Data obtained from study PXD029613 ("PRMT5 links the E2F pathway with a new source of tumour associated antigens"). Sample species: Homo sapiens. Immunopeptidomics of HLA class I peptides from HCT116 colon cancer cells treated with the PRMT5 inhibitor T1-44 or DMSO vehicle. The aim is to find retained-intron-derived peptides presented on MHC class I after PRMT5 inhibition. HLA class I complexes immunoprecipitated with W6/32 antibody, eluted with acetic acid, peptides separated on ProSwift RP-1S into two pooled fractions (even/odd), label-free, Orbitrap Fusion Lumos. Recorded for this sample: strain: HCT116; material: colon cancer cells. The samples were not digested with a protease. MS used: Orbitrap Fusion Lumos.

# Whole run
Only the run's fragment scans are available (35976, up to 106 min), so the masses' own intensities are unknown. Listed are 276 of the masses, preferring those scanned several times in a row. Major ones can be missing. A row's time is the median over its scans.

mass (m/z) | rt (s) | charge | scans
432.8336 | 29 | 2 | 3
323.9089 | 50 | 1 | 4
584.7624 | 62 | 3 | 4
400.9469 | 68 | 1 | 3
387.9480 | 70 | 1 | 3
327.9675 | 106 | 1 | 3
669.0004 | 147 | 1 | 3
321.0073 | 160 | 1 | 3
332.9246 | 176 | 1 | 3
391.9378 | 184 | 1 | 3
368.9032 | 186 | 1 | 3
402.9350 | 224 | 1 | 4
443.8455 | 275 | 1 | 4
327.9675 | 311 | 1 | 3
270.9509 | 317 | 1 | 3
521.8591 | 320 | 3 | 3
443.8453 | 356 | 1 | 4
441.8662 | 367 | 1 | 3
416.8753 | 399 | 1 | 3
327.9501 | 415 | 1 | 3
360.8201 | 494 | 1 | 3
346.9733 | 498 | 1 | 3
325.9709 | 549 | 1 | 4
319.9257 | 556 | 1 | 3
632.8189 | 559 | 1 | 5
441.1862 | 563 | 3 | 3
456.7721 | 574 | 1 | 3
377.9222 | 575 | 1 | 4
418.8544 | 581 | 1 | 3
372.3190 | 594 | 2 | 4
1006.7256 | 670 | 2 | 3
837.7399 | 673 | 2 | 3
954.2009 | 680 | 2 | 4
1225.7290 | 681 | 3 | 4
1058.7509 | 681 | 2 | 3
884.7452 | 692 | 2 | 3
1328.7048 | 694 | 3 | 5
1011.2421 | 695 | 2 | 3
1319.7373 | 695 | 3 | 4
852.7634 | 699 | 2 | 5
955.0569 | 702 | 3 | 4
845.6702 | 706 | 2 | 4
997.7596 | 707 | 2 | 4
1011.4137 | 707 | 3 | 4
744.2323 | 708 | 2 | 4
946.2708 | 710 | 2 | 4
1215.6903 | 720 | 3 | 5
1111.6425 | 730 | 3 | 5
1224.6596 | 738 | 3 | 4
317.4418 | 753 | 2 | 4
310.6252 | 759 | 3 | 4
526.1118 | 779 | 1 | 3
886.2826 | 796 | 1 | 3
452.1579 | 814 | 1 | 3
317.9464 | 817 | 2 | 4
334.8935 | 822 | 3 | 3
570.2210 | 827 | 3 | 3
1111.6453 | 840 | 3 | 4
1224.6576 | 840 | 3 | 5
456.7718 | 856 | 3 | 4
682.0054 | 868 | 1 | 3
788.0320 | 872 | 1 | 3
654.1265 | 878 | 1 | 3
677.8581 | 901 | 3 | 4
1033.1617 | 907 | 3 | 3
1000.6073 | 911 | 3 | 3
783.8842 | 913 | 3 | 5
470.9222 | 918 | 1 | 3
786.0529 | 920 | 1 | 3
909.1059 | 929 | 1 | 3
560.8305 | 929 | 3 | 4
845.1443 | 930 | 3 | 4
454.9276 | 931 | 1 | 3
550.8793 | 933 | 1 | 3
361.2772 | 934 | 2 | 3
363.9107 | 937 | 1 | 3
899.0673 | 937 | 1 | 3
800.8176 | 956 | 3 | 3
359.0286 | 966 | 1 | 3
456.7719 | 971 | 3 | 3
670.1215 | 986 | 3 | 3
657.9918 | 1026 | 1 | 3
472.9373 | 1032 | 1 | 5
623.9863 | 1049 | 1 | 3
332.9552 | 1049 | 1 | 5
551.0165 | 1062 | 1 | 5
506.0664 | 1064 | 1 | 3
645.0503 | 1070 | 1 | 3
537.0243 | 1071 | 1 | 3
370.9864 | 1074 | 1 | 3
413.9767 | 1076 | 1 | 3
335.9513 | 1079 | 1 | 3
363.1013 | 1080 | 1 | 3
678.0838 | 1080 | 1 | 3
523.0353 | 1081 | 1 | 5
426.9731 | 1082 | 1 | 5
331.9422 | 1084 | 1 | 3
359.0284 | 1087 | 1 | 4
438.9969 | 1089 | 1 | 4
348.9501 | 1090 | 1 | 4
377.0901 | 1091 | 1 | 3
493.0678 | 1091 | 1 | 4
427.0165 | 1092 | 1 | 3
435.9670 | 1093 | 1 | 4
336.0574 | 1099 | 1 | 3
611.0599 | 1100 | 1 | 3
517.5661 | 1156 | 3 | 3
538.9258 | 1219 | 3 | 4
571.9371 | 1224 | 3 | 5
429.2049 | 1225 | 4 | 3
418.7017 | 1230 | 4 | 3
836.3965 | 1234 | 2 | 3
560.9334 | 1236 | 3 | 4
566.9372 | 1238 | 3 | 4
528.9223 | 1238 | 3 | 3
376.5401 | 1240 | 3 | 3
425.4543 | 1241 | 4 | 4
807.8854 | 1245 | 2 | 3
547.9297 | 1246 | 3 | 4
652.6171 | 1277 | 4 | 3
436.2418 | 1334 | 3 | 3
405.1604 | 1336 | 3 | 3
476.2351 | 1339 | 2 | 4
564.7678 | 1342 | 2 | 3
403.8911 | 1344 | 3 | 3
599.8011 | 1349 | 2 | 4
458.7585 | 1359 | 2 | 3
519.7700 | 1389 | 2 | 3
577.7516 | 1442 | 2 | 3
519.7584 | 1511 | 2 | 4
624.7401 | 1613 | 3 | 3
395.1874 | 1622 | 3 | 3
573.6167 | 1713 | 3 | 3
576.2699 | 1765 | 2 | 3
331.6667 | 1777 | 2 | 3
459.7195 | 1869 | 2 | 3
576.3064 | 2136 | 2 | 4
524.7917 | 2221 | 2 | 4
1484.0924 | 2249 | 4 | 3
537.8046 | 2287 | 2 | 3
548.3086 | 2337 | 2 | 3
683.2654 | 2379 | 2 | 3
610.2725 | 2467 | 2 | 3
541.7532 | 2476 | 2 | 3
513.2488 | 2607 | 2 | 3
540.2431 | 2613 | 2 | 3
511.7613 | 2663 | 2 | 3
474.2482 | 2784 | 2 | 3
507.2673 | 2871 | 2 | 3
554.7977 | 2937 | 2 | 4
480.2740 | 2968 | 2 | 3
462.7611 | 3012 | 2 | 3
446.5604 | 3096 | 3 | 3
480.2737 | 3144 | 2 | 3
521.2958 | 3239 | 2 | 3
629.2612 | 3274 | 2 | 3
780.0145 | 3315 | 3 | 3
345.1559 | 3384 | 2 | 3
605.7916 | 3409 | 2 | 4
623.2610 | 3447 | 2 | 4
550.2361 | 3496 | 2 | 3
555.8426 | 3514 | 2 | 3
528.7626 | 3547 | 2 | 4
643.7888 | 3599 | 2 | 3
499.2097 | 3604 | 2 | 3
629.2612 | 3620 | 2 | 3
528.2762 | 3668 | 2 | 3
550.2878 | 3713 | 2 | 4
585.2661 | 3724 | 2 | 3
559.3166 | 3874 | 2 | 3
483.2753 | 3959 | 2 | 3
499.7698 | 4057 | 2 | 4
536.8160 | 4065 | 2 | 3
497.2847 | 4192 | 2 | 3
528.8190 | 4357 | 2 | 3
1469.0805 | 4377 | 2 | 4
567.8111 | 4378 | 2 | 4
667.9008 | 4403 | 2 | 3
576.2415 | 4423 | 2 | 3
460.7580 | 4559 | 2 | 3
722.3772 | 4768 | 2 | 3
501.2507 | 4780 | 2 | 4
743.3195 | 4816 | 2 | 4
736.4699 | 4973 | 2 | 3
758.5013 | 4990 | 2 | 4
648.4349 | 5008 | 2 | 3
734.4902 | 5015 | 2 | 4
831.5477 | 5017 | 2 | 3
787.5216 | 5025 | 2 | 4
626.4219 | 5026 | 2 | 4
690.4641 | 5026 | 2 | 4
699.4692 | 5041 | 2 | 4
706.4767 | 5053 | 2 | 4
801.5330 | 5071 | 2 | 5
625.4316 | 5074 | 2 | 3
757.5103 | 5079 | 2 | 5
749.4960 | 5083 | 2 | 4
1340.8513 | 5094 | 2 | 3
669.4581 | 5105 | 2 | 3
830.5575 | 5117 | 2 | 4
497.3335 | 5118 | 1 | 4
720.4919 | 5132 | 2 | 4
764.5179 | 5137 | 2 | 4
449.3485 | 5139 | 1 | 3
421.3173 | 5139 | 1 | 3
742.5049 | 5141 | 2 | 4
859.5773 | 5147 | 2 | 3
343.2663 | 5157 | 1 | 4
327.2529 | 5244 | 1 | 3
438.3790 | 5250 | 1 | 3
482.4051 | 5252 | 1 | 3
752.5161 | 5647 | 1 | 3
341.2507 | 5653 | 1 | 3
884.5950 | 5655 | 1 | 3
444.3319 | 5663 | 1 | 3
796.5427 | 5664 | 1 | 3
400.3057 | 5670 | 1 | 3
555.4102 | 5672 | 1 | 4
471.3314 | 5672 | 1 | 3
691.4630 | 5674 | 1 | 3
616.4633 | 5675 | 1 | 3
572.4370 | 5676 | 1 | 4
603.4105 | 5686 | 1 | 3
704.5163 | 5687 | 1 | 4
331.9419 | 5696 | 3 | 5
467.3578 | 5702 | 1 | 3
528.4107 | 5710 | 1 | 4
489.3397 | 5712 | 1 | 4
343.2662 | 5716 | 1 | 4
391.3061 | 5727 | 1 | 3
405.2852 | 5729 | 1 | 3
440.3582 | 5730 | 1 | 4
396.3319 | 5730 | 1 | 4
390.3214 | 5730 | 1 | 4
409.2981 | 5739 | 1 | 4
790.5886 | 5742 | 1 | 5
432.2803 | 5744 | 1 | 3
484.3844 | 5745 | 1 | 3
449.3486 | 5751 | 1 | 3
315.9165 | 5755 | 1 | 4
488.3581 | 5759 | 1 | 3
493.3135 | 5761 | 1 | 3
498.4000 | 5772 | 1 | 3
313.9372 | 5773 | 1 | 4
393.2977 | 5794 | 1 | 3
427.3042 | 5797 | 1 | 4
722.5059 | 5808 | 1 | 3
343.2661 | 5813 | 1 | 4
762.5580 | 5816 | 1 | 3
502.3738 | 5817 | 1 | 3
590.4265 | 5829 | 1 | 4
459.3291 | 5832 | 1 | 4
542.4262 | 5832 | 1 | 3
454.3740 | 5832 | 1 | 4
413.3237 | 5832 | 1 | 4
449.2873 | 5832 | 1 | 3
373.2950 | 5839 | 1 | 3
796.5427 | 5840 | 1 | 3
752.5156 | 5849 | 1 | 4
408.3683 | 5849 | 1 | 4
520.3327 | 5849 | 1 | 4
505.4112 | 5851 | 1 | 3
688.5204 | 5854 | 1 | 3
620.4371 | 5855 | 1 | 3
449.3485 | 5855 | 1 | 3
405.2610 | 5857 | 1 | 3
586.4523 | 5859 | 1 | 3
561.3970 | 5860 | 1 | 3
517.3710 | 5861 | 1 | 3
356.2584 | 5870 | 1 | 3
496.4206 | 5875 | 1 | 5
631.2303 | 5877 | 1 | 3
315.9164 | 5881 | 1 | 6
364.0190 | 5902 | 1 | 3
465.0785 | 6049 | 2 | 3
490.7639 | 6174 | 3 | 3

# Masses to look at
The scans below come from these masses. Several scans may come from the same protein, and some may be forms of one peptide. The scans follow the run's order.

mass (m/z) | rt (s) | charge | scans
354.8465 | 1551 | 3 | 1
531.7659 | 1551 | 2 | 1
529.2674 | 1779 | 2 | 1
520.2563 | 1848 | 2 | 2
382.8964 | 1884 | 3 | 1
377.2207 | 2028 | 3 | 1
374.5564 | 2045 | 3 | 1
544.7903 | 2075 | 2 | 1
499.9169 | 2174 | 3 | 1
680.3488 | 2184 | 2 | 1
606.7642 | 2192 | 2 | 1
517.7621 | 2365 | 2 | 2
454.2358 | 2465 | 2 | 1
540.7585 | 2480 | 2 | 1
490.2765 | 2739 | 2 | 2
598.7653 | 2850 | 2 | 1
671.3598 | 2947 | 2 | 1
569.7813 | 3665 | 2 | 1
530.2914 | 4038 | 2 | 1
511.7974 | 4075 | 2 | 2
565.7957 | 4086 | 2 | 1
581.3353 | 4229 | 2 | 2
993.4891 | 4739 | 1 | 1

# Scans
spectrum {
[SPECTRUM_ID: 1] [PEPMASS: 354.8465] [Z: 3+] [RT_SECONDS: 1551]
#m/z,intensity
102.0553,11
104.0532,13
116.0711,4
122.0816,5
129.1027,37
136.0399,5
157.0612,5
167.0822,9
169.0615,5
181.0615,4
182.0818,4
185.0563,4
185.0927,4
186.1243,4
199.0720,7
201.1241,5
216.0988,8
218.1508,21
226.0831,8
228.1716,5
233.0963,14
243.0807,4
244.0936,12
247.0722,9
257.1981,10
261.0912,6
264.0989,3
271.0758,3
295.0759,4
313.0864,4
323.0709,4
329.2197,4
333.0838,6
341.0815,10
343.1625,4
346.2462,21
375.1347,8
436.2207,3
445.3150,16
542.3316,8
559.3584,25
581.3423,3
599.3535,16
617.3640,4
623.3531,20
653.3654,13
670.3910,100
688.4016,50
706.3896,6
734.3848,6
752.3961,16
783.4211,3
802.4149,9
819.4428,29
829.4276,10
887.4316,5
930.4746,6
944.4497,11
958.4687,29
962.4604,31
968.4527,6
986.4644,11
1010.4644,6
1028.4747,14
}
Fragment ions:
* 218.1508 = y2 +KA
* 346.2462 = y3 +K
* 445.3150 = y4 +V
* 559.3584 = y5 +N
* 688.4016 = y6 +E
* 819.4428 = y7 +M
* 244.0936 = b2 +NE
* 375.1347 = b3 +M
* 201.1241 = y2-NH3
* 329.2197 = y3-NH3
* 542.3316 = y5-NH3
* 670.3910 = y6-H2O
* 802.4149 = y7-NH3
* 930.4746 = y8-H2O
* 226.0831 = b2-H2O
* 216.0988 = a2
* 228.1716 = internal VK
* 233.0963 = internal EM-CO
* 243.0807 = internal EM-H2O
* 257.1981 = internal KK
* 261.0912 = internal EM
* 343.1625 = internal ENV
* 102.0553 = imm E
* 104.0532 = imm M
What it could be: {"NEMENVKKA": 0.99}
Source protein: Lethal(3)malignant brain tumor-like protein 3 (L3MBTL3, Q96JM7)

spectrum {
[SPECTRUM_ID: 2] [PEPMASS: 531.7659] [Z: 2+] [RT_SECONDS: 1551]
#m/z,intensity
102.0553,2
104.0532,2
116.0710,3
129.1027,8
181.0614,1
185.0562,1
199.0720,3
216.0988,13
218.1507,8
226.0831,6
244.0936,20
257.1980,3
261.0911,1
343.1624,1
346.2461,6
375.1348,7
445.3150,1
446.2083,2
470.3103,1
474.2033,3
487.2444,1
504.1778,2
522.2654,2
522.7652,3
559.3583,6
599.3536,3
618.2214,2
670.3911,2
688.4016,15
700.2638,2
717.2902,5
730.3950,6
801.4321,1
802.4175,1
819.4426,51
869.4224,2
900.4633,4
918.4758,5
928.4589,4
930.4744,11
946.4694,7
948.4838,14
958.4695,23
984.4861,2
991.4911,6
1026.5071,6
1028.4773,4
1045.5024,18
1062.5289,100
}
Same neutral mass as scan 1, at another charge and at about the same time. Shared peaks include that scan's b2, b3, y2, y3, y4, y5, y6 and y7.
Fragment ions:
* 218.1507 = y2 +KA
* 346.2461 = y3 +K
* 445.3150 = y4 +V
* 559.3583 = y5 +N
* 688.4016 = y6 +E
* 819.4426 = y7 +M
* 948.4838 = y8 +E
* 244.0936 = b2 +NE
* 375.1348 = b3 +M
* 504.1778 = b4 +E
* 618.2214 = b5 +N
* 717.2902 = b6 +V
* 487.2444 = b8²⁺ +KK
* 670.3911 = y6-H2O
* 801.4321 = y7-H2O
* 802.4175 = y7-NH3
* 930.4744 = y8-H2O
* 226.0831 = b2-H2O
* 700.2638 = b6-NH3
* 216.0988 = a2
* 522.7652 = precursor-H2O²⁺
* 1062.5289 = precursor
* 257.1980 = internal KK
* 261.0911 = internal EM
* 343.1624 = internal ENV
* 470.3103 = internal NVKK
* 474.2033 = internal MENV
* 102.0553 = imm E
* 104.0532 = imm M
What it could be: {"NEMENVKKA": 0.99}
Source protein: Lethal(3)malignant brain tumor-like protein 3 (L3MBTL3, Q96JM7)

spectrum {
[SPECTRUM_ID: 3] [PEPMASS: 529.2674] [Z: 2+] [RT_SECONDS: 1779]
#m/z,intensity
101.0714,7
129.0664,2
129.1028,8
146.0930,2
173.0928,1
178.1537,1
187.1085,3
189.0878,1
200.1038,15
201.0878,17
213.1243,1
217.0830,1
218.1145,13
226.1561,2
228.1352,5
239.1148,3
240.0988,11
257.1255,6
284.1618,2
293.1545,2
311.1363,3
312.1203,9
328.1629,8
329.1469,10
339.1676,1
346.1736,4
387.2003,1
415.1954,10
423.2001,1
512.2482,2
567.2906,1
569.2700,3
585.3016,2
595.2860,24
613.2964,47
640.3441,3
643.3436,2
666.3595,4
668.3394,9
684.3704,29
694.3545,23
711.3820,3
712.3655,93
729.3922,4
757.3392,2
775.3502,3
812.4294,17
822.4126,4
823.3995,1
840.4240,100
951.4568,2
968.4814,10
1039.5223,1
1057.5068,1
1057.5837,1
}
Fragment ions:
* 218.1145 = y2 +QA
* 346.1736 = y3 +Q
* 643.3436 = y6 +PTV
* 415.1954 = b3 +REE
* 512.2482 = b4 +P
* 613.2964 = b5 +T
* 712.3655 = b6 +V
* 840.4240 = b7 +Q
* 968.4814 = b8 +Q
* 200.1038 = y2-H2O
* 201.0878 = y2-NH3
* 328.1629 = y3-H2O
* 329.1469 = y3-NH3
* 595.2860 = b5-H2O
* 694.3545 = b6-H2O
* 822.4126 = b7-H2O
* 823.3995 = b7-NH3
* 951.4568 = b8-NH3
* 387.2003 = a3
* 585.3016 = a5
* 684.3704 = a6
* 812.4294 = a7
* 228.1352 = internal VQ
* 257.1255 = internal QQ
* 101.0714 = imm Q
What it could be: {"REEPTVQQA": 0.99}
Source protein: Lethal(3)malignant brain tumor-like protein 3 (L3MBTL3, Q96JM7)

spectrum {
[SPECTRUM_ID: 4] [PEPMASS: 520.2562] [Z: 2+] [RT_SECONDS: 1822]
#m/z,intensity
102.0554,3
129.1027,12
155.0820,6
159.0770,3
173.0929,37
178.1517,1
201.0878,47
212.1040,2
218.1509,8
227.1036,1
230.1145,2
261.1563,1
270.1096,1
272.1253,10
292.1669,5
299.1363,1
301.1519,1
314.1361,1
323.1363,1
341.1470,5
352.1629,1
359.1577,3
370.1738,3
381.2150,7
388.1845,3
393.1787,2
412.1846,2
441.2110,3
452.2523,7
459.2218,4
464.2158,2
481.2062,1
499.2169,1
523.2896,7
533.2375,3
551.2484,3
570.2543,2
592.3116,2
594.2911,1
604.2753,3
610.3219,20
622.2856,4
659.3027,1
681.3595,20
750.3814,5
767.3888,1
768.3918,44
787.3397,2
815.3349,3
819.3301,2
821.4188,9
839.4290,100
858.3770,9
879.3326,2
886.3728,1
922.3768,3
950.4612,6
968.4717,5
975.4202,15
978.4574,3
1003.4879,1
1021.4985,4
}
Fragment ions:
* 218.1509 = y2 +KA
* 381.2150 = y3 +Y
* 452.2523 = y4 +A
* 523.2896 = y5 +A
* 610.3219 = y6 +S
* 681.3595 = y7 +A
* 768.3918 = y8 +S
* 839.4290 = y9 +A
* 968.4717 = y10 +E
* 201.0878 = b2 +AE
* 272.1253 = b3 +A
* 359.1577 = b4 +S
* 659.3027 = b8
* 950.4612 = b10 +YK
* 592.3116 = y6-H2O
* 750.3814 = y8-H2O
* 821.4188 = y9-H2O
* 341.1470 = b4-H2O
* 412.1846 = b5-H2O
* 499.2169 = b6-H2O
* 570.2543 = b7-H2O
* 173.0929 = a2
* 159.0770 = internal AS
* 212.1040 = internal ASA-H2O
* 230.1145 = internal ASA
* 292.1669 = internal YK
* 301.1519 = internal ASAA
* 393.1787 = internal SAAY
* 102.0554 = imm E
What it could be: {"AEASASAAYKA": 0.99}
Source protein: Msx2-interacting protein (SPEN, Q96T58)

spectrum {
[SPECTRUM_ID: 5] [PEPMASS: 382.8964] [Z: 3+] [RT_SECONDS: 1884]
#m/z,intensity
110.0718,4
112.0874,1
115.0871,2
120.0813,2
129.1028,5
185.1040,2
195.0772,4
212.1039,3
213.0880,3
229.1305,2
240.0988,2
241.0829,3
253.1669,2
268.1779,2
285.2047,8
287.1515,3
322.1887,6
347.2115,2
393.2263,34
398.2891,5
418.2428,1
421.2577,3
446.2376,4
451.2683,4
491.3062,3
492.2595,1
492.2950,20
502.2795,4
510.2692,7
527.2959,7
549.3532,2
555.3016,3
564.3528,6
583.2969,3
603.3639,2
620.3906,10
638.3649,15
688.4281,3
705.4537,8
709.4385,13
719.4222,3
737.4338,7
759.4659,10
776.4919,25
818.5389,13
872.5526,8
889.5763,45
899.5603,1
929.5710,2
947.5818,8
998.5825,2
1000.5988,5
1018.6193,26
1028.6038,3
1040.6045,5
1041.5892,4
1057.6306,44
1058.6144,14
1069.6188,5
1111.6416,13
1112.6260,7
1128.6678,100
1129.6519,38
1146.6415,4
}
Fragment ions:
* 393.2263 = y3 +FRA
* 492.2950 = y4 +V
* 620.3906 = y5 +K
* 776.4919 = y6 +R
* 889.5763 = y7 +I
* 1018.6193 = y8 +E
* 527.2959 = b4
* 451.2683 = b7²⁺ +KVF
* 1057.6306 = b8 +R
* 229.1305 = y2-NH3
* 603.3639 = y5-NH3
* 759.4659 = y6-NH3
* 872.5526 = y7-NH3
* 240.0988 = b2-H2O
* 241.0829 = b2-NH3
* 510.2692 = b4-NH3
* 638.3649 = b5-NH3
* 737.4338 = b6-NH3
* 1040.6045 = b8-NH3
* 285.2047 = internal RK
* 398.2891 = internal IRK
* 112.0874 = imm R-NH3
* 120.0813 = imm F
What it could be: {"QEIRKVFRA": 0.99}
Source protein: Nicotinate phosphoribosyltransferase (NAPRT, Q6XQN6)

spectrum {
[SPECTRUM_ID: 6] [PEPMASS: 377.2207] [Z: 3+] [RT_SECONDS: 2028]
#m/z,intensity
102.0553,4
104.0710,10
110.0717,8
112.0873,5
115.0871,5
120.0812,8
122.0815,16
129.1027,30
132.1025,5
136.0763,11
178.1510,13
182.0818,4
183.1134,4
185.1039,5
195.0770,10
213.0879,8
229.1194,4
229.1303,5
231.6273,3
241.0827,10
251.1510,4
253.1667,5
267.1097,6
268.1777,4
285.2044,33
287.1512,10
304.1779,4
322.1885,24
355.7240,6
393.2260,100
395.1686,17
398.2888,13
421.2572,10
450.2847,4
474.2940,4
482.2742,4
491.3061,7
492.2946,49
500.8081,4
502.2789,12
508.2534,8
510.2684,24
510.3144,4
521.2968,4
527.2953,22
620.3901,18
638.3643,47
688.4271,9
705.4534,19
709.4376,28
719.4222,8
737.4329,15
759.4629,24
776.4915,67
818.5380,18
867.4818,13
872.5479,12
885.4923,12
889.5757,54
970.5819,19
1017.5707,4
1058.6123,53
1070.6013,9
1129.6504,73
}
Compared with scan 5, the neutral mass is about 17.03 Da lighter. The peaks in common include scan 5's y3, y4, y5, y6 and y7. Moved by the same mass: that scan's b4 to 510.2684.
Fragment ions:
* 393.2260 = y3 +FRA
* 492.2946 = y4 +V
* 620.3901 = y5 +K
* 776.4915 = y6 +R
* 889.5757 = y7 +I
* 241.0827 = b2 +[Gln->pyro-Glu]-QE
* 510.2684 = b4 +IR
* 638.3643 = b5 +K
* 737.4329 = b6 +V
* 229.1303 = y2-NH3
* 759.4629 = y6-NH3
* 872.5479 = y7-NH3
* 500.8081 = y8-H2O²⁺
* 719.4222 = b6-H2O
* 867.4818 = b7-NH3
* 213.0879 = a2
* 482.2742 = a4
* 709.4376 = a6
* 1129.6504 = precursor
* 285.2044 = internal RK
* 304.1779 = internal FR
* 398.2888 = internal IRK
* 102.0553 = imm E
* 112.0873 = imm R-NH3
* 120.0812 = imm F
What it could be: {"[Gln->pyro-Glu]-QEIRKVFRA": 0.99}
Source protein: Nicotinate phosphoribosyltransferase (NAPRT, Q6XQN6)

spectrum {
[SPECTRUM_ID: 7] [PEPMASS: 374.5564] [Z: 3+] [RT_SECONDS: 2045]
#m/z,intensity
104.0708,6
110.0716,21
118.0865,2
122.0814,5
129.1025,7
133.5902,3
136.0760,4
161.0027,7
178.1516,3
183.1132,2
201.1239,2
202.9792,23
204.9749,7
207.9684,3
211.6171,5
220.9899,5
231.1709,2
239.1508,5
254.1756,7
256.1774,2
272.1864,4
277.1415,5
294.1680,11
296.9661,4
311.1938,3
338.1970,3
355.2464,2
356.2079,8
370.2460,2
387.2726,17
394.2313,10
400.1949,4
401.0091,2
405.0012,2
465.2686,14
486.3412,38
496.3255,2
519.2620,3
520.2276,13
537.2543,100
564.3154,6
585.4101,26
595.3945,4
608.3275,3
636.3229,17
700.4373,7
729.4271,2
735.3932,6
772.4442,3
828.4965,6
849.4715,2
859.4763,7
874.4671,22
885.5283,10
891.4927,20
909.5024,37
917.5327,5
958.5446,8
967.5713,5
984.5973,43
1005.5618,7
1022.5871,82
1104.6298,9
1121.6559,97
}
Fragment ions:
* 118.0865 = y1 +V
* 231.1709 = y2 +I
* 387.2726 = y3 +R
* 486.3412 = y4 +V
* 585.4101 = y5 +V
* 700.4373 = y6 +D
* 828.4965 = y7 +Q
* 984.5973 = y8 +R
* 294.1680 = b2 +HR
* 211.6171 = b3²⁺ +Q
* 537.2543 = b4 +D
* 636.3229 = b5 +V
* 735.3932 = b6 +V
* 891.4927 = b7 +R
* 370.2460 = y3-NH3
* 967.5713 = y8-NH3
* 277.1415 = b2-NH3
* 520.2276 = b4-NH3
* 874.4671 = b7-NH3
* 394.2313 = a3
* 608.3275 = a5
* 1121.6559 = precursor
* 256.1774 = internal VR
* 355.2464 = internal VVR
* 400.1949 = internal RQD
* 110.0716 = imm H
What it could be: {"HRQDVVRIV": 0.99}
Source protein: [Pyruvate dehydrogenase [acetyl-transferring]]-phosphatase 1, mitochondrial (PDP1, Q9P0J1)

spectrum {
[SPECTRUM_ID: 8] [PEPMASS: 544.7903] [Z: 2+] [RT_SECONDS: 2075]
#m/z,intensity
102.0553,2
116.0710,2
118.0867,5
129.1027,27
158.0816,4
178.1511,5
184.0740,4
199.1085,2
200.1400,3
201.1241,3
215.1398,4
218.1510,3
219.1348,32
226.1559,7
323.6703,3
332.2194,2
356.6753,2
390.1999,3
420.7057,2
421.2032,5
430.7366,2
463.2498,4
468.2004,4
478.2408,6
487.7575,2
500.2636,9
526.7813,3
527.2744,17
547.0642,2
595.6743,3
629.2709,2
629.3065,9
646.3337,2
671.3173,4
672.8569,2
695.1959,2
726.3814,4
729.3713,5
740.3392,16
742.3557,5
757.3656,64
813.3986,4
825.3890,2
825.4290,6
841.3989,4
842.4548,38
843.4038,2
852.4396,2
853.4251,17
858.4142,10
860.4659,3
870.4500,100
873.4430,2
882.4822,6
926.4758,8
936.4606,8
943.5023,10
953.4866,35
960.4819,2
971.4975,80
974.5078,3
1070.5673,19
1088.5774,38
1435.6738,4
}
Fragment ions:
* 118.0867 = y1 +V
* 219.1348 = y2 +T
* 332.2194 = y3 +L
* 726.3814 = y6 +HEQ
* 960.4819 = y8 +AY
* 200.1400 = b2 +KA
* 500.2636 = b4 +YH
* 629.3065 = b5 +E
* 757.3656 = b6 +Q
* 870.4500 = b7 +L
* 971.4975 = b8 +T
* 201.1241 = y2-H2O
* 740.3392 = b6-NH3
* 852.4396 = b7-H2O
* 853.4251 = b7-NH3
* 953.4866 = b8-H2O
* 729.3713 = a6
* 842.4548 = a7
* 943.5023 = a8
* 1088.5774 = precursor
* 215.1398 = internal LT
* 102.0553 = imm E
What it could be: {"KAYHEQLTV": 0.99}
Source protein: Tubulin alpha-1C chain (TUBA1C, Q9BQE3)

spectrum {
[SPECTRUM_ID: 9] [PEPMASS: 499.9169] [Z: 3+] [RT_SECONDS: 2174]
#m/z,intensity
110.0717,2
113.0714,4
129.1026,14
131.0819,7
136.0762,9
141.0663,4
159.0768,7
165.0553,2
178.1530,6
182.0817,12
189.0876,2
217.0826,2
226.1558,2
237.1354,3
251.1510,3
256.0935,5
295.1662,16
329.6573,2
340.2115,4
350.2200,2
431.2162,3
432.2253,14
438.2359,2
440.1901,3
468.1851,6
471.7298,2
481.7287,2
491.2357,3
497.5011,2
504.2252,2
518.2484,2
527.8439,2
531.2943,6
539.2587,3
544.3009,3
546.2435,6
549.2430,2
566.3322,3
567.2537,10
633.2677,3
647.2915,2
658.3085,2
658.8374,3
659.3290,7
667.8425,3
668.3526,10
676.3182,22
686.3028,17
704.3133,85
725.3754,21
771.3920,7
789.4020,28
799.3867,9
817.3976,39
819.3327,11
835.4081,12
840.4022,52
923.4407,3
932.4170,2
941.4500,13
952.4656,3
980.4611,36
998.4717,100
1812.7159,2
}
Fragment ions:
* 182.0817 = y1 +Y
* 438.2359 = y4 +AGK
* 566.3322 = y5 +K
* 340.2115 = y6²⁺ +I
* 504.2252 = b4
* 633.2677 = b5 +E
* 819.3327 = b7 +AD
* 932.4170 = b8 +I
* 658.8374 = b12²⁺
* 136.0762 = imm Y
What it could be: {"RSEMEADIKAGKY": 0.99}
Source protein: Protein PALS2 (PALS2, Q9NZW5)

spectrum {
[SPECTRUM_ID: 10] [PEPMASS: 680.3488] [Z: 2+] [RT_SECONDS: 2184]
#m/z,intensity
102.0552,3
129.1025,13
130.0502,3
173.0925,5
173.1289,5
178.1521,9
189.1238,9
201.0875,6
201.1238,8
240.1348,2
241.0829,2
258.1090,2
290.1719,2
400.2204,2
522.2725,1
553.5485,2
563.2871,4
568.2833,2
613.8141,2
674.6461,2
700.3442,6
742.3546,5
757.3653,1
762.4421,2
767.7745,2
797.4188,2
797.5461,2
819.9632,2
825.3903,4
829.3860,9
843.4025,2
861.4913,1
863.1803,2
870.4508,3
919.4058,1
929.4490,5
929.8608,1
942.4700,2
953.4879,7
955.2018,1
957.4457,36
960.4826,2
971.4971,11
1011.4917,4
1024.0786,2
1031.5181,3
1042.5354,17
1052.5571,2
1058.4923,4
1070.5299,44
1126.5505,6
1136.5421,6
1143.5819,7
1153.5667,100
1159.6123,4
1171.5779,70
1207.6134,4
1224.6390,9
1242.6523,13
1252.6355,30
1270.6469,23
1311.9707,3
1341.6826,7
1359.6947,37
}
Fragment ions:
* 189.1238 = y2 +VA
* 290.1719 = y3 +T
* 797.4188 = y7
* 960.4826 = y8 +Y
* 1031.5181 = y9 +A
* 1159.6123 = y10 +K
* 201.0875 = b2 +AE
* 400.2204 = b4 +KA
* 563.2871 = b5 +Y
* 700.3442 = b6 +H
* 829.3860 = b7 +E
* 957.4457 = b8 +Q
* 1070.5299 = b9 +L
* 1171.5779 = b10 +T
* 1270.6469 = b11 +V
* 942.4700 = y8-H2O
* 1153.5667 = b10-H2O
* 1252.6355 = b11-H2O
* 173.0925 = a2
* 929.4490 = a8
* 1042.5354 = a9
* 1143.5819 = a10
* 1242.6523 = a11
* 1359.6947 = precursor
* 173.1289 = internal TV-CO
* 201.1238 = internal TV
* 258.1090 = internal EQ
* 102.0552 = imm E
What it could be: {"AEKAYHEQLTVA": 0.99}
Source protein: Tubulin alpha-1C chain (TUBA1C, Q9BQE3)

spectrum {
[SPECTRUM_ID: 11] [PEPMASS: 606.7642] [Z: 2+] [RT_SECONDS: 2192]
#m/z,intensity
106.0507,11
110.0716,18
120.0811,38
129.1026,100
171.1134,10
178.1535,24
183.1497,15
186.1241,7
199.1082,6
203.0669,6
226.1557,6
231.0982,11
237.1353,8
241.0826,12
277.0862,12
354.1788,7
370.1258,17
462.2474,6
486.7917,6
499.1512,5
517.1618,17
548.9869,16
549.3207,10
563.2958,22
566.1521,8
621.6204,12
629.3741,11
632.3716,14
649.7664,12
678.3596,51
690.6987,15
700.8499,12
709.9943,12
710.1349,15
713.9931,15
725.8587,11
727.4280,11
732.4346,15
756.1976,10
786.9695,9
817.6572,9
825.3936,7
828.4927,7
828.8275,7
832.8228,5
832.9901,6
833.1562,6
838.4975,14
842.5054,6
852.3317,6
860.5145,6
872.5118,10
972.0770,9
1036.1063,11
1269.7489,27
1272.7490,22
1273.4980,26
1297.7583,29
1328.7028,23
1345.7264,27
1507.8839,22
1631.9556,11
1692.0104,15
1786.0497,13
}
Fragment ions:
* 354.1788 = y3 +HTP
* 678.3596 = y6 +PQV
* 825.3936 = y7 +M[Oxidation]
* 199.1082 = y2-H2O
* 563.2958 = y5-H2O
* 241.0826 = b2-H2O
* 370.1258 = b3-H2O
* 517.1618 = b4-H2O
* 231.0982 = a2
* 110.0716 = imm H
What it could be: {"EEEM[Oxidation]PQVHTP": 0.90}
Source protein: DNA replication licensing factor MCM3 (MCM3, P25205)

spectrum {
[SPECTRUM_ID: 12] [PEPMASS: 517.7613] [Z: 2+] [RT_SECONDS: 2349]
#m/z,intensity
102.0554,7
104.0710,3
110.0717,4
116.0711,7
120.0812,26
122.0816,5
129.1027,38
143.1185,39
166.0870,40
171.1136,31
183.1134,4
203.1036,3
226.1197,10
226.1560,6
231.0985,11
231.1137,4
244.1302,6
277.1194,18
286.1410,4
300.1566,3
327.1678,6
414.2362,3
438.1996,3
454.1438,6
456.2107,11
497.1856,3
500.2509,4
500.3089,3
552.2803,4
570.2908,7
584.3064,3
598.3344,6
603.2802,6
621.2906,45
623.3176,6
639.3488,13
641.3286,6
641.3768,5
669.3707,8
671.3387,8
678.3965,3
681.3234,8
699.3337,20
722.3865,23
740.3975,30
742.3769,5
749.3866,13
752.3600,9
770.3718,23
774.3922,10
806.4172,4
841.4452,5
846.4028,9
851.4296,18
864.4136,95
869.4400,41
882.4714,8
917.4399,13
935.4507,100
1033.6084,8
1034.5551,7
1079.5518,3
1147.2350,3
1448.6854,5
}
Fragment ions:
* 166.0870 = y1 +F
* 621.2906 = y5
* 749.3866 = y6 +K
* 864.4136 = y7 +D
* 935.4507 = y8 +A
* 171.1136 = b2 +VA
* 286.1410 = b3 +D
* 414.2362 = b4 +K
* 639.3488 = b6 +PQ
* 740.3975 = b7 +T
* 869.4400 = b8 +E
* 277.1194 = y2-H2O
* 603.2802 = y5-H2O
* 846.4028 = y7-H2O
* 917.4399 = y8-H2O
* 722.3865 = b7-H2O
* 851.4296 = b8-H2O
* 143.1185 = a2
* 841.4452 = a8
* 203.1036 = internal TE-CO
* 226.1197 = internal PQ
* 226.1560 = internal KP
* 231.0985 = internal TE
* 244.1302 = internal DK
* 327.1678 = internal PQT
* 456.2107 = internal PQTE
* 102.0554 = imm E
* 120.0812 = imm F
What it could be: {"VADKPQTEF": 0.99}
Source protein: Tripartite motif-containing protein 72 (TRIM72, Q6ZMU5)

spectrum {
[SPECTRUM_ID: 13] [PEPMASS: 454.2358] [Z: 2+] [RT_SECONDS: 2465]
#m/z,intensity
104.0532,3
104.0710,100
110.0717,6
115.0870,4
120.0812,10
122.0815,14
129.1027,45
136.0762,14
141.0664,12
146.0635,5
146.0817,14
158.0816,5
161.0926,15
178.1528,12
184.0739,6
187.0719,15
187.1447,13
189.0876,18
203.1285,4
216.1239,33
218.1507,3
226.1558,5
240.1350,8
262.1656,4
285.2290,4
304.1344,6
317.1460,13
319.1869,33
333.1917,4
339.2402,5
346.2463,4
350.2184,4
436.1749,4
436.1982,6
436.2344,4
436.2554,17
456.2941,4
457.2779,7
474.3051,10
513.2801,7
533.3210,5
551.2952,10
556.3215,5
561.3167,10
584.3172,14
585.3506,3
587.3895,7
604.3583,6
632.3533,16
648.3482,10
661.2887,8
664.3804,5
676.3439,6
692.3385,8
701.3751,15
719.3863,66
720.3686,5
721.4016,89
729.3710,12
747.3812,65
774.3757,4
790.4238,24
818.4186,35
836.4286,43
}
Fragment ions:
* 161.0926 = y2 +AA
* 551.2952 = y5 +RAY
* 664.3804 = y6 +L
* 721.4016 = y7 +G
* 836.4286 = y8 +D
* 187.0719 = b2 +AD
* 513.2801 = b5 +GLR
* 584.3172 = b6 +A
* 747.3812 = b7 +Y
* 818.4186 = b8 +A
* 729.3710 = b7-H2O
* 556.3215 = a6
* 719.3863 = a7
* 790.4238 = a8
* 136.0762 = imm Y
What it could be: {"ADGLRAYAA": 0.99}
Source protein: Prolyl 3-hydroxylase 3 (P3H3, Q8IVL6)

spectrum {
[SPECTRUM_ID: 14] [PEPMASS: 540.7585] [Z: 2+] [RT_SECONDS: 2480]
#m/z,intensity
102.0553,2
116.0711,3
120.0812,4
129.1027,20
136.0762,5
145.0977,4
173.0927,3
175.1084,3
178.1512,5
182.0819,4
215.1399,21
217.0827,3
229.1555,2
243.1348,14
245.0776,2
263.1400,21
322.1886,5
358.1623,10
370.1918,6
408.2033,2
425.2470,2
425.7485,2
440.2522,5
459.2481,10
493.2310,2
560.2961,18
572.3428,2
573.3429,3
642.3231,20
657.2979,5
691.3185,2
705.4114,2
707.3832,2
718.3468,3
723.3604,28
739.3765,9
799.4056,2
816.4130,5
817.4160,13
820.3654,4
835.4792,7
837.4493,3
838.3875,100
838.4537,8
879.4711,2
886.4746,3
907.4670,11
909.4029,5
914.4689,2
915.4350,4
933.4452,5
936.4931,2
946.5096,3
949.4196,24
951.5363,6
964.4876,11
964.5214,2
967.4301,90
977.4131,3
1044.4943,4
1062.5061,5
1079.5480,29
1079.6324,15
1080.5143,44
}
Fragment ions:
* 322.1886 = y2 +RF
* 459.2481 = y3 +H
* 560.2961 = y4 +T
* 723.3604 = y5 +Y
* 838.3875 = y6 +D
* 967.4301 = y7 +E
* 243.1348 = b2 +IE
* 358.1623 = b3 +D
* 915.4350 = b7
* 949.4196 = y7-H2O
* 215.1399 = a2
* 1080.5143 = precursor
* 217.0827 = internal ED-CO
* 245.0776 = internal ED
* 102.0553 = imm E
* 120.0812 = imm F
* 136.0762 = imm Y
What it could be: {"IEDYTHRF": 0.99}
Source protein: Protein SCAI (SCAI, Q8N9R8)
Further peaks fit a co-eluting peptide: RLQEDPPAGV [z=2] - y2 175.1084, y5 440.2522, b5 642.3231, b6 739.3765, b8 907.4670, b9 964.4876

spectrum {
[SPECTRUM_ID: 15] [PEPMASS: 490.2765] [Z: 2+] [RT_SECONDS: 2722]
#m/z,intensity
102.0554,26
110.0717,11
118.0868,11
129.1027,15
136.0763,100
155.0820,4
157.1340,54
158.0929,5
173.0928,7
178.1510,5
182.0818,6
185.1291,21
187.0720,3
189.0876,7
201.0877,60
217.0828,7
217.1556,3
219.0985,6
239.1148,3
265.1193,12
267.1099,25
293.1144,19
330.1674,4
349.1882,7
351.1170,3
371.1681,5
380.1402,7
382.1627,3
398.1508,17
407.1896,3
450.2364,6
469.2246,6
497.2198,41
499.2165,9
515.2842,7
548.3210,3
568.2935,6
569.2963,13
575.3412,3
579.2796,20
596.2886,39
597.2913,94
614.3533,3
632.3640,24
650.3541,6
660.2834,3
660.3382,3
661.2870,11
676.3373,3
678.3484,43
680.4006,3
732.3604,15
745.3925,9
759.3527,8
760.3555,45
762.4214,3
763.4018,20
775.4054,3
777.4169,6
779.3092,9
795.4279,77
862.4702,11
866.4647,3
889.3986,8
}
Fragment ions:
* 118.0868 = y1 +V
* 217.1556 = y2 +V
* 575.3412 = y5 +KTE
* 632.3640 = y6 +G
* 795.4279 = y7 +Y
* 185.1291 = b2 +AL
* 763.4018 = b7
* 862.4702 = b8 +V
* 614.3533 = y6-H2O
* 777.4169 = y7-H2O
* 745.3925 = b7-H2O
* 157.1340 = a2
* 330.1674 = internal TEV
* 349.1882 = internal YGK
* 450.2364 = internal YGKT
* 102.0554 = imm E
* 136.0763 = imm Y
What it could be: {"ALYGKTEVV": 0.99}
Source protein: Caskin-2 (CASKIN2, Q8WXE0)

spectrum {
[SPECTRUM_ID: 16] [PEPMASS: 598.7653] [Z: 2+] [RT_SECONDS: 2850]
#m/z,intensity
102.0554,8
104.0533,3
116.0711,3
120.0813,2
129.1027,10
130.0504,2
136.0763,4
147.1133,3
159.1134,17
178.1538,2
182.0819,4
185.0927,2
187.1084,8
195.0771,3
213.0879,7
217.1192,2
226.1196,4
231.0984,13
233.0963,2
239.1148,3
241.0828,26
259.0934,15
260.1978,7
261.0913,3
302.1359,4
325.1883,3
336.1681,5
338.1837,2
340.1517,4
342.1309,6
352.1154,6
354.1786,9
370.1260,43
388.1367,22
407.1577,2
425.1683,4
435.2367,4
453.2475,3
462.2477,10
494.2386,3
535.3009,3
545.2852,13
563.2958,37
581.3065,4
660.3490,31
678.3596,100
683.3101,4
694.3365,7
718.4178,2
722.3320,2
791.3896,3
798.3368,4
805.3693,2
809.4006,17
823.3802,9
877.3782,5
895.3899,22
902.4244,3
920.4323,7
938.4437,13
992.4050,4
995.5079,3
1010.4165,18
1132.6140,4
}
Against scan 11, the neutral mass is about 16.00 Da lighter. Recurring here: that scan's y3 and y6. Moved by the same mass: scan 11's y7 to 809.4006.
Fragment ions:
* 116.0711 = y1 +P
* 217.1192 = y2 +T
* 354.1786 = y3 +H
* 453.2475 = y4 +V
* 581.3065 = y5 +Q
* 678.3596 = y6 +P
* 809.4006 = y7 +M
* 938.4437 = y8 +E
* 259.0934 = b2 +EE
* 388.1367 = b3 +E
* 336.1681 = y3-H2O
* 435.2367 = y4-H2O
* 563.2958 = y5-H2O
* 660.3490 = y6-H2O
* 791.3896 = y7-H2O
* 920.4323 = y8-H2O
* 241.0828 = b2-H2O
* 370.1260 = b3-H2O
* 102.0554 = a1
* 231.0984 = a2
* 226.1196 = internal PQ
* 233.0963 = internal EM-CO
* 239.1148 = internal HT
* 261.0913 = internal EM
* 325.1883 = internal PQV
* 338.1837 = internal VHT
* 462.2477 = internal PQVH
* 104.0533 = imm M
What it could be: {"EEEMPQVHTP": 0.99}
Source protein: DNA replication licensing factor MCM3 (MCM3, P25205)

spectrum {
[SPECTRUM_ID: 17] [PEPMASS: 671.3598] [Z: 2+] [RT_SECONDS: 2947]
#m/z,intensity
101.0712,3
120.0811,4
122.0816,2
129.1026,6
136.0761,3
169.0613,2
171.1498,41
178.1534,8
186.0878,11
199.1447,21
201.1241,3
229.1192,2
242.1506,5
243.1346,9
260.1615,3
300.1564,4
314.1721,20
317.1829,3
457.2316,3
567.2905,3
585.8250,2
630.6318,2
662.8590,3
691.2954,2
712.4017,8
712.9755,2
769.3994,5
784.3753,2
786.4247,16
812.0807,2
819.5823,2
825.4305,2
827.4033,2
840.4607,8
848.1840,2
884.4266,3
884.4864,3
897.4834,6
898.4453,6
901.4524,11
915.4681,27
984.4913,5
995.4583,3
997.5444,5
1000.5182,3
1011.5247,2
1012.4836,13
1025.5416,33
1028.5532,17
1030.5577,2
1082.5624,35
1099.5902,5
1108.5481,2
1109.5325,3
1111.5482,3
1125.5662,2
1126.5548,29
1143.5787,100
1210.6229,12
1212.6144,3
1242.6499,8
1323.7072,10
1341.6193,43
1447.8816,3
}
Fragment ions:
* 260.1615 = y2 +QL
* 317.1829 = y3 +G
* 786.4247 = y7
* 915.4681 = y8 +E
* 1028.5532 = y9 +L
* 1143.5787 = y10 +D
* 1242.6499 = y11 +V
* 199.1447 = b2 +VV
* 314.1721 = b3 +D
* 712.4017 = b6 +LER
* 840.4607 = b7 +Q
* 897.4834 = b8 +G
* 1025.5416 = b9 +Q
* 1082.5624 = b10 +G
* 1210.6229 = b11 +Q
* 242.1506 = y2-H2O
* 243.1346 = y2-NH3
* 300.1564 = y3-NH3
* 769.3994 = y7-NH3
* 898.4453 = y8-NH3
* 1011.5247 = y9-NH3
* 1125.5662 = y10-H2O
* 1126.5548 = y10-NH3
* 171.1498 = a2
* 997.5444 = a9
* 186.0878 = internal QG
* 201.1241 = internal DL-CO
* 229.1192 = internal DL
* 457.2316 = internal VDLE
* 101.0712 = imm Q
What it could be: {"VVDLERQGQGQL": 0.99}
Source protein: DNA damage-binding protein 1 (DDB1, Q16531)

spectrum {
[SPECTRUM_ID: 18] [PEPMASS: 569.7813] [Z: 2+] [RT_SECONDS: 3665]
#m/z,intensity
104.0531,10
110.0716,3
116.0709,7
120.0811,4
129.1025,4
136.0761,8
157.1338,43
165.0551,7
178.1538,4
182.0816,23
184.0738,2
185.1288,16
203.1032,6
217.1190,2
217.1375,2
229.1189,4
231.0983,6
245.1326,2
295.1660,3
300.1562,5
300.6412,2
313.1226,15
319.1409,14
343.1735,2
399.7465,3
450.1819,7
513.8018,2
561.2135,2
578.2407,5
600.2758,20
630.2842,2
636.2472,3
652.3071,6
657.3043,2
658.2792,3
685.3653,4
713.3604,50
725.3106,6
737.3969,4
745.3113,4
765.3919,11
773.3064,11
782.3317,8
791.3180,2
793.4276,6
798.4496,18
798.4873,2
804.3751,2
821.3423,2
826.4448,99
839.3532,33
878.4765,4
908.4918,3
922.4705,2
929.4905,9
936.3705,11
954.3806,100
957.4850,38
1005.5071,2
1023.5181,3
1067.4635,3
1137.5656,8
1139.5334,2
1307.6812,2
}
Fragment ions:
* 182.0816 = y1 +Y
* 313.1226 = y2 +M
* 343.1735 = b3 +RAD
* 600.2758 = b5 +QE
* 300.6412 = b5²⁺
* 713.3604 = b6 +L
* 826.4448 = b7 +L
* 957.4850 = b8 +M
* 685.3653 = a6
* 798.4496 = a7
* 929.4905 = a8
* 104.0531 = imm M
* 136.0761 = imm Y
What it could be: {"RADQELLMY": 0.98}
Source protein: Guanine nucleotide-binding protein G(I)/G(S)/G(T) subunit beta-2 (GNB2, P62879)
Further peaks fit a co-eluting peptide: ALDGGFQMHY [z=2] - b2 185.1288, b3 300.1562, y2 319.1409, y3 450.1819, y4 578.2407, y5 725.3106, y6 782.3317, y7 839.3532, y8 954.3806, y9 1067.4635

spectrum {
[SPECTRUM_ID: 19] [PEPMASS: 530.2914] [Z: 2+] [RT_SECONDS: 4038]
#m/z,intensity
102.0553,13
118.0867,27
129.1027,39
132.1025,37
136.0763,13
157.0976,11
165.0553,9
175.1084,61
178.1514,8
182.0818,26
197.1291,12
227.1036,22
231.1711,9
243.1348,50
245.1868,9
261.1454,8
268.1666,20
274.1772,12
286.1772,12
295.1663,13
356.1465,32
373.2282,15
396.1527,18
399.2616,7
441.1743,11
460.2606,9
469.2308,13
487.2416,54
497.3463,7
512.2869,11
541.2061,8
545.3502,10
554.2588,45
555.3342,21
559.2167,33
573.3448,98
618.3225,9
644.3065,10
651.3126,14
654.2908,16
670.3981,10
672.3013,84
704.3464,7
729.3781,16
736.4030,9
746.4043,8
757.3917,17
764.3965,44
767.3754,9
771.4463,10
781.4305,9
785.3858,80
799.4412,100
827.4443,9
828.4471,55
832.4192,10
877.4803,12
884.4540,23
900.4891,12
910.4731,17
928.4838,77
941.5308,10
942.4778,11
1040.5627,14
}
Fragment ions:
* 132.1025 = y1 +L
* 261.1454 = y2 +E
* 487.2416 = y4 +PE
* 373.2282 = b3 +KML
* 460.2606 = b4 +S
* 573.3448 = b5 +L
* 670.3981 = b6 +P
* 799.4412 = b7 +E
* 928.4838 = b8 +E
* 243.1348 = y2-H2O
* 469.2308 = y4-H2O
* 555.3342 = b5-H2O
* 781.4305 = b7-H2O
* 910.4731 = b8-H2O
* 545.3502 = a5
* 771.4463 = a7
* 900.4891 = a8
* 356.1465 = internal PEE
* 102.0553 = imm E
What it could be: {"KMLSLPEEL": 0.99}
Source protein: [Pyruvate dehydrogenase [acetyl-transferring]]-phosphatase 1, mitochondrial (PDP1, Q9P0J1)

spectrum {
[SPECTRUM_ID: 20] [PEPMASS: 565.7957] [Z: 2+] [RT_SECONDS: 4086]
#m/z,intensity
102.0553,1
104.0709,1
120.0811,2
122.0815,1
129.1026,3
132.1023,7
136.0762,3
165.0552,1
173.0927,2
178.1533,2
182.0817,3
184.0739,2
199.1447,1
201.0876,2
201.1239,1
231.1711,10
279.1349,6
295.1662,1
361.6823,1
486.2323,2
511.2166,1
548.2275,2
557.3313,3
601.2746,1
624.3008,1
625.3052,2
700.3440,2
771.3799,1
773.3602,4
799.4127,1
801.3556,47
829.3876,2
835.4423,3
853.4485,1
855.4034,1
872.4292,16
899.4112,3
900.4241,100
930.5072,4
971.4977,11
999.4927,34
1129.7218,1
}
Fragment ions:
* 132.1023 = y1 +L
* 231.1711 = y2 +V
* 930.5072 = y7
* 201.0876 = b2 +AE
* 486.2323 = b4 +ER
* 801.3556 = b6 +WE
* 900.4241 = b7 +V
* 999.4927 = b8 +V
* 173.0927 = a2
* 773.3602 = a6
* 872.4292 = a7
* 971.4977 = a8
* 199.1447 = internal VV
* 601.2746 = internal EERW
* 102.0553 = imm E
What it could be: {"AEERWEVVL": 0.99}
Source protein: General transcription factor IIH subunit 4 (GTF2H4, Q92759)

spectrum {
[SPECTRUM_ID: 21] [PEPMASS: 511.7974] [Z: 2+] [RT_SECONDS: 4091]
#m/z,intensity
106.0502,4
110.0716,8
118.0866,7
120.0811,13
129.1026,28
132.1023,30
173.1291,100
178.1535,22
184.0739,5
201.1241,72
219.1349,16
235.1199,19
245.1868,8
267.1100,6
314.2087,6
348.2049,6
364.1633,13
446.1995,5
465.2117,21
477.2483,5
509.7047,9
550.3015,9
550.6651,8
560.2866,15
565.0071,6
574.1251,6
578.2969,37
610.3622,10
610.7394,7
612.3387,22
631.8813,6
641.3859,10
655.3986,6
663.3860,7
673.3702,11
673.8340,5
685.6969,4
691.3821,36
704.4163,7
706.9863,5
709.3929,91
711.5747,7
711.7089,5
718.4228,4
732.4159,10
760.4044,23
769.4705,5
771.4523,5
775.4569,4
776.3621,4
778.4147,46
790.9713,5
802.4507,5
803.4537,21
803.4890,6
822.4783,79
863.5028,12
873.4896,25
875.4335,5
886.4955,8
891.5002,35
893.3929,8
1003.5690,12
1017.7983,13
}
Fragment ions:
* 132.1023 = y1 +L
* 245.1868 = y2 +L
* 612.3387 = y5 +HET
* 709.3929 = y6 +P
* 822.4783 = y7 +L
* 201.1241 = b2 +SL
* 314.2087 = b3 +L
* 778.4147 = b7
* 891.5002 = b8 +L
* 691.3821 = y6-H2O
* 760.4044 = b7-H2O
* 873.4896 = b8-H2O
* 173.1291 = a2
* 863.5028 = a8
* 235.1199 = internal PH
* 267.1100 = internal HE
* 348.2049 = internal LPH
* 364.1633 = internal PHE
* 465.2117 = internal PHET
* 477.2483 = internal LPHE
* 578.2969 = internal PHETL
* 110.0716 = imm H
What it could be: {"SLLPHETLL": 0.98}
Source protein: [Pyruvate dehydrogenase [acetyl-transferring]]-phosphatase 1, mitochondrial (PDP1, Q9P0J1)

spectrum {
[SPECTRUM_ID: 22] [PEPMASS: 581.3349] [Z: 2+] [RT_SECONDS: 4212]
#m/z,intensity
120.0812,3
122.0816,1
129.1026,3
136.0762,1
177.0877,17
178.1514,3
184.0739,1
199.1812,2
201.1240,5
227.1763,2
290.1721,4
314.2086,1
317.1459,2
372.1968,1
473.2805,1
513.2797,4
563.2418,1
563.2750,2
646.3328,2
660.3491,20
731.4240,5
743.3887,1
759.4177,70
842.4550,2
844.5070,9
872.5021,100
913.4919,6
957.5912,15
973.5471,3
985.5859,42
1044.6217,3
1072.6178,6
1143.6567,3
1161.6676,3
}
Fragment ions:
* 177.0877 = y2 +SA
* 290.1721 = y3 +I
* 513.2797 = b4
* 660.3491 = b5 +F
* 759.4177 = b6 +V
* 872.5021 = b7 +L
* 985.5859 = b8 +I
* 1072.6178 = b9 +S
* 731.4240 = a6
* 844.5070 = a7
* 957.5912 = a8
* 1044.6217 = a9
* 1161.6676 = precursor
* 199.1812 = internal LI-CO
* 201.1240 = internal IS
* 227.1763 = internal LI
* 314.2086 = internal LIS
* 120.0812 = imm F
What it could be: {"REQVFVLISA": 0.99}
Source protein: MFS-type transporter SLC18B1 (SLC18B1, Q6NT16)
Further peaks fit a co-eluting peptide: RLFNDPVAMV [z=2] - b5 646.3328, b6 743.3887, b7 842.4550, b8 913.4919

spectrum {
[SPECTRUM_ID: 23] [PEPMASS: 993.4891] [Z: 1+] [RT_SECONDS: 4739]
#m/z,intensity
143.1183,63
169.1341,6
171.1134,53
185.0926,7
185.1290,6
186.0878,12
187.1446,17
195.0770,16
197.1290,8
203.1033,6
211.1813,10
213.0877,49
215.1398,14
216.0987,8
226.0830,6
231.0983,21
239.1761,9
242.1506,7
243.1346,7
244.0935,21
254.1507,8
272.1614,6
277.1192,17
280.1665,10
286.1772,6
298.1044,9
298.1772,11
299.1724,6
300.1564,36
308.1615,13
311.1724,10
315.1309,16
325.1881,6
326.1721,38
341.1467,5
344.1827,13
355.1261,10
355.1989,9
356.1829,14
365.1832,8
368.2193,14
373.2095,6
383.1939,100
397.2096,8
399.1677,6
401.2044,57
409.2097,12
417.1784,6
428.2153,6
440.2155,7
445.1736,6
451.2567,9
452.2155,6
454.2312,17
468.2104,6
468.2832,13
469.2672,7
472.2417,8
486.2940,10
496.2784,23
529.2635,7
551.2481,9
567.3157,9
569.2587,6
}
Fragment ions:
* 171.1134 = b2 +GI
* 300.1564 = b3 +E
* 401.2044 = b4 +T
* 277.1192 = y2-H2O
* 383.1939 = b4-H2O
* 496.2784 = b5-H2O
* 567.3157 = b6-H2O
* 143.1183 = a2
* 272.1614 = a3
* 373.2095 = a4
* 286.1772 = internal TIA
* 299.1724 = internal IAN
* 315.1309 = internal ANE
* 326.1721 = internal IET-H2O
* 344.1827 = internal IET
* 428.2153 = internal IANE
What it could be: {"GIETIANEF": 0.90}
Source protein: Heat shock protein 105 kDa (HSPH1, Q92598)

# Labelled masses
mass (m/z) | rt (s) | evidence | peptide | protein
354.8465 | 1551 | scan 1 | NEMENVKKA | L3MBTL3
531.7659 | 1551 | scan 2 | NEMENVKKA | L3MBTL3
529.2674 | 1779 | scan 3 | REEPTVQQA | L3MBTL3
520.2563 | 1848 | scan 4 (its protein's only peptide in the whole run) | AEASASAAYKA | SPEN (rests on one peptide)
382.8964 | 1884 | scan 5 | QEIRKVFRA | NAPRT
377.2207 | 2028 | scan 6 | [Gln->pyro-Glu]-QEIRKVFRA | NAPRT
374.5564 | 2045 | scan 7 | HRQDVVRIV | PDP1
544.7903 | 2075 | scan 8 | KAYHEQLTV | TUBA1C
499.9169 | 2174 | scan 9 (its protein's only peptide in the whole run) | RSEMEADIKAGKY | PALS2 (rests on one peptide)
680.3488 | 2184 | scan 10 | AEKAYHEQLTVA | TUBA1C
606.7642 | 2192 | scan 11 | EEEM[Oxidation]PQVHTP | MCM3
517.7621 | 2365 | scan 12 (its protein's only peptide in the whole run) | VADKPQTEF | TRIM72 (rests on one peptide)
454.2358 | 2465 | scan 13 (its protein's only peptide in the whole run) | ADGLRAYAA | P3H3 (rests on one peptide)
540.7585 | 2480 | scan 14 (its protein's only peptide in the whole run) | IEDYTHRF | SCAI (rests on one peptide)
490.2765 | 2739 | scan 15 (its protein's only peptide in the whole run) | ALYGKTEVV | CASKIN2 (rests on one peptide)
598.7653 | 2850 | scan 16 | EEEMPQVHTP | MCM3
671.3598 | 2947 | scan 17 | VVDLERQGQGQL | DDB1
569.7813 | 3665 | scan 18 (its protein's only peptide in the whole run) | RADQELLMY | GNB2 (rests on one peptide)
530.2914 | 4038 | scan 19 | KMLSLPEEL | PDP1
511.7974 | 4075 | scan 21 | SLLPHETLL | PDP1
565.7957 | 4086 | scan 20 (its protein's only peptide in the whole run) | AEERWEVVL | GTF2H4 (rests on one peptide)
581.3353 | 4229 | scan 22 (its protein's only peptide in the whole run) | REQVFVLISA | SLC18B1 (rests on one peptide)
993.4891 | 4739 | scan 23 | GIETIANEF | HSPH1

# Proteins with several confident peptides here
- Scans 1, 2 and 3: 2 peptides of Lethal(3)malignant brain tumor-like protein 3 (L3MBTL3, Q96JM7). These scans cover residues 50-58 and 658-666 of its 780 residues.
- Scans 7, 19 and 21: 3 peptides of [Pyruvate dehydrogenase [acetyl-transferring]]-phosphatase 1, mitochondrial (PDP1, Q9P0J1). These scans cover residues 166-174, 425-433 and 502-510 of its 537 residues.
- Scans 8 and 10: 2 peptides of Tubulin alpha-1C chain (TUBA1C, Q9BQE3). These scans cover residues 278-289 of its 449 residues.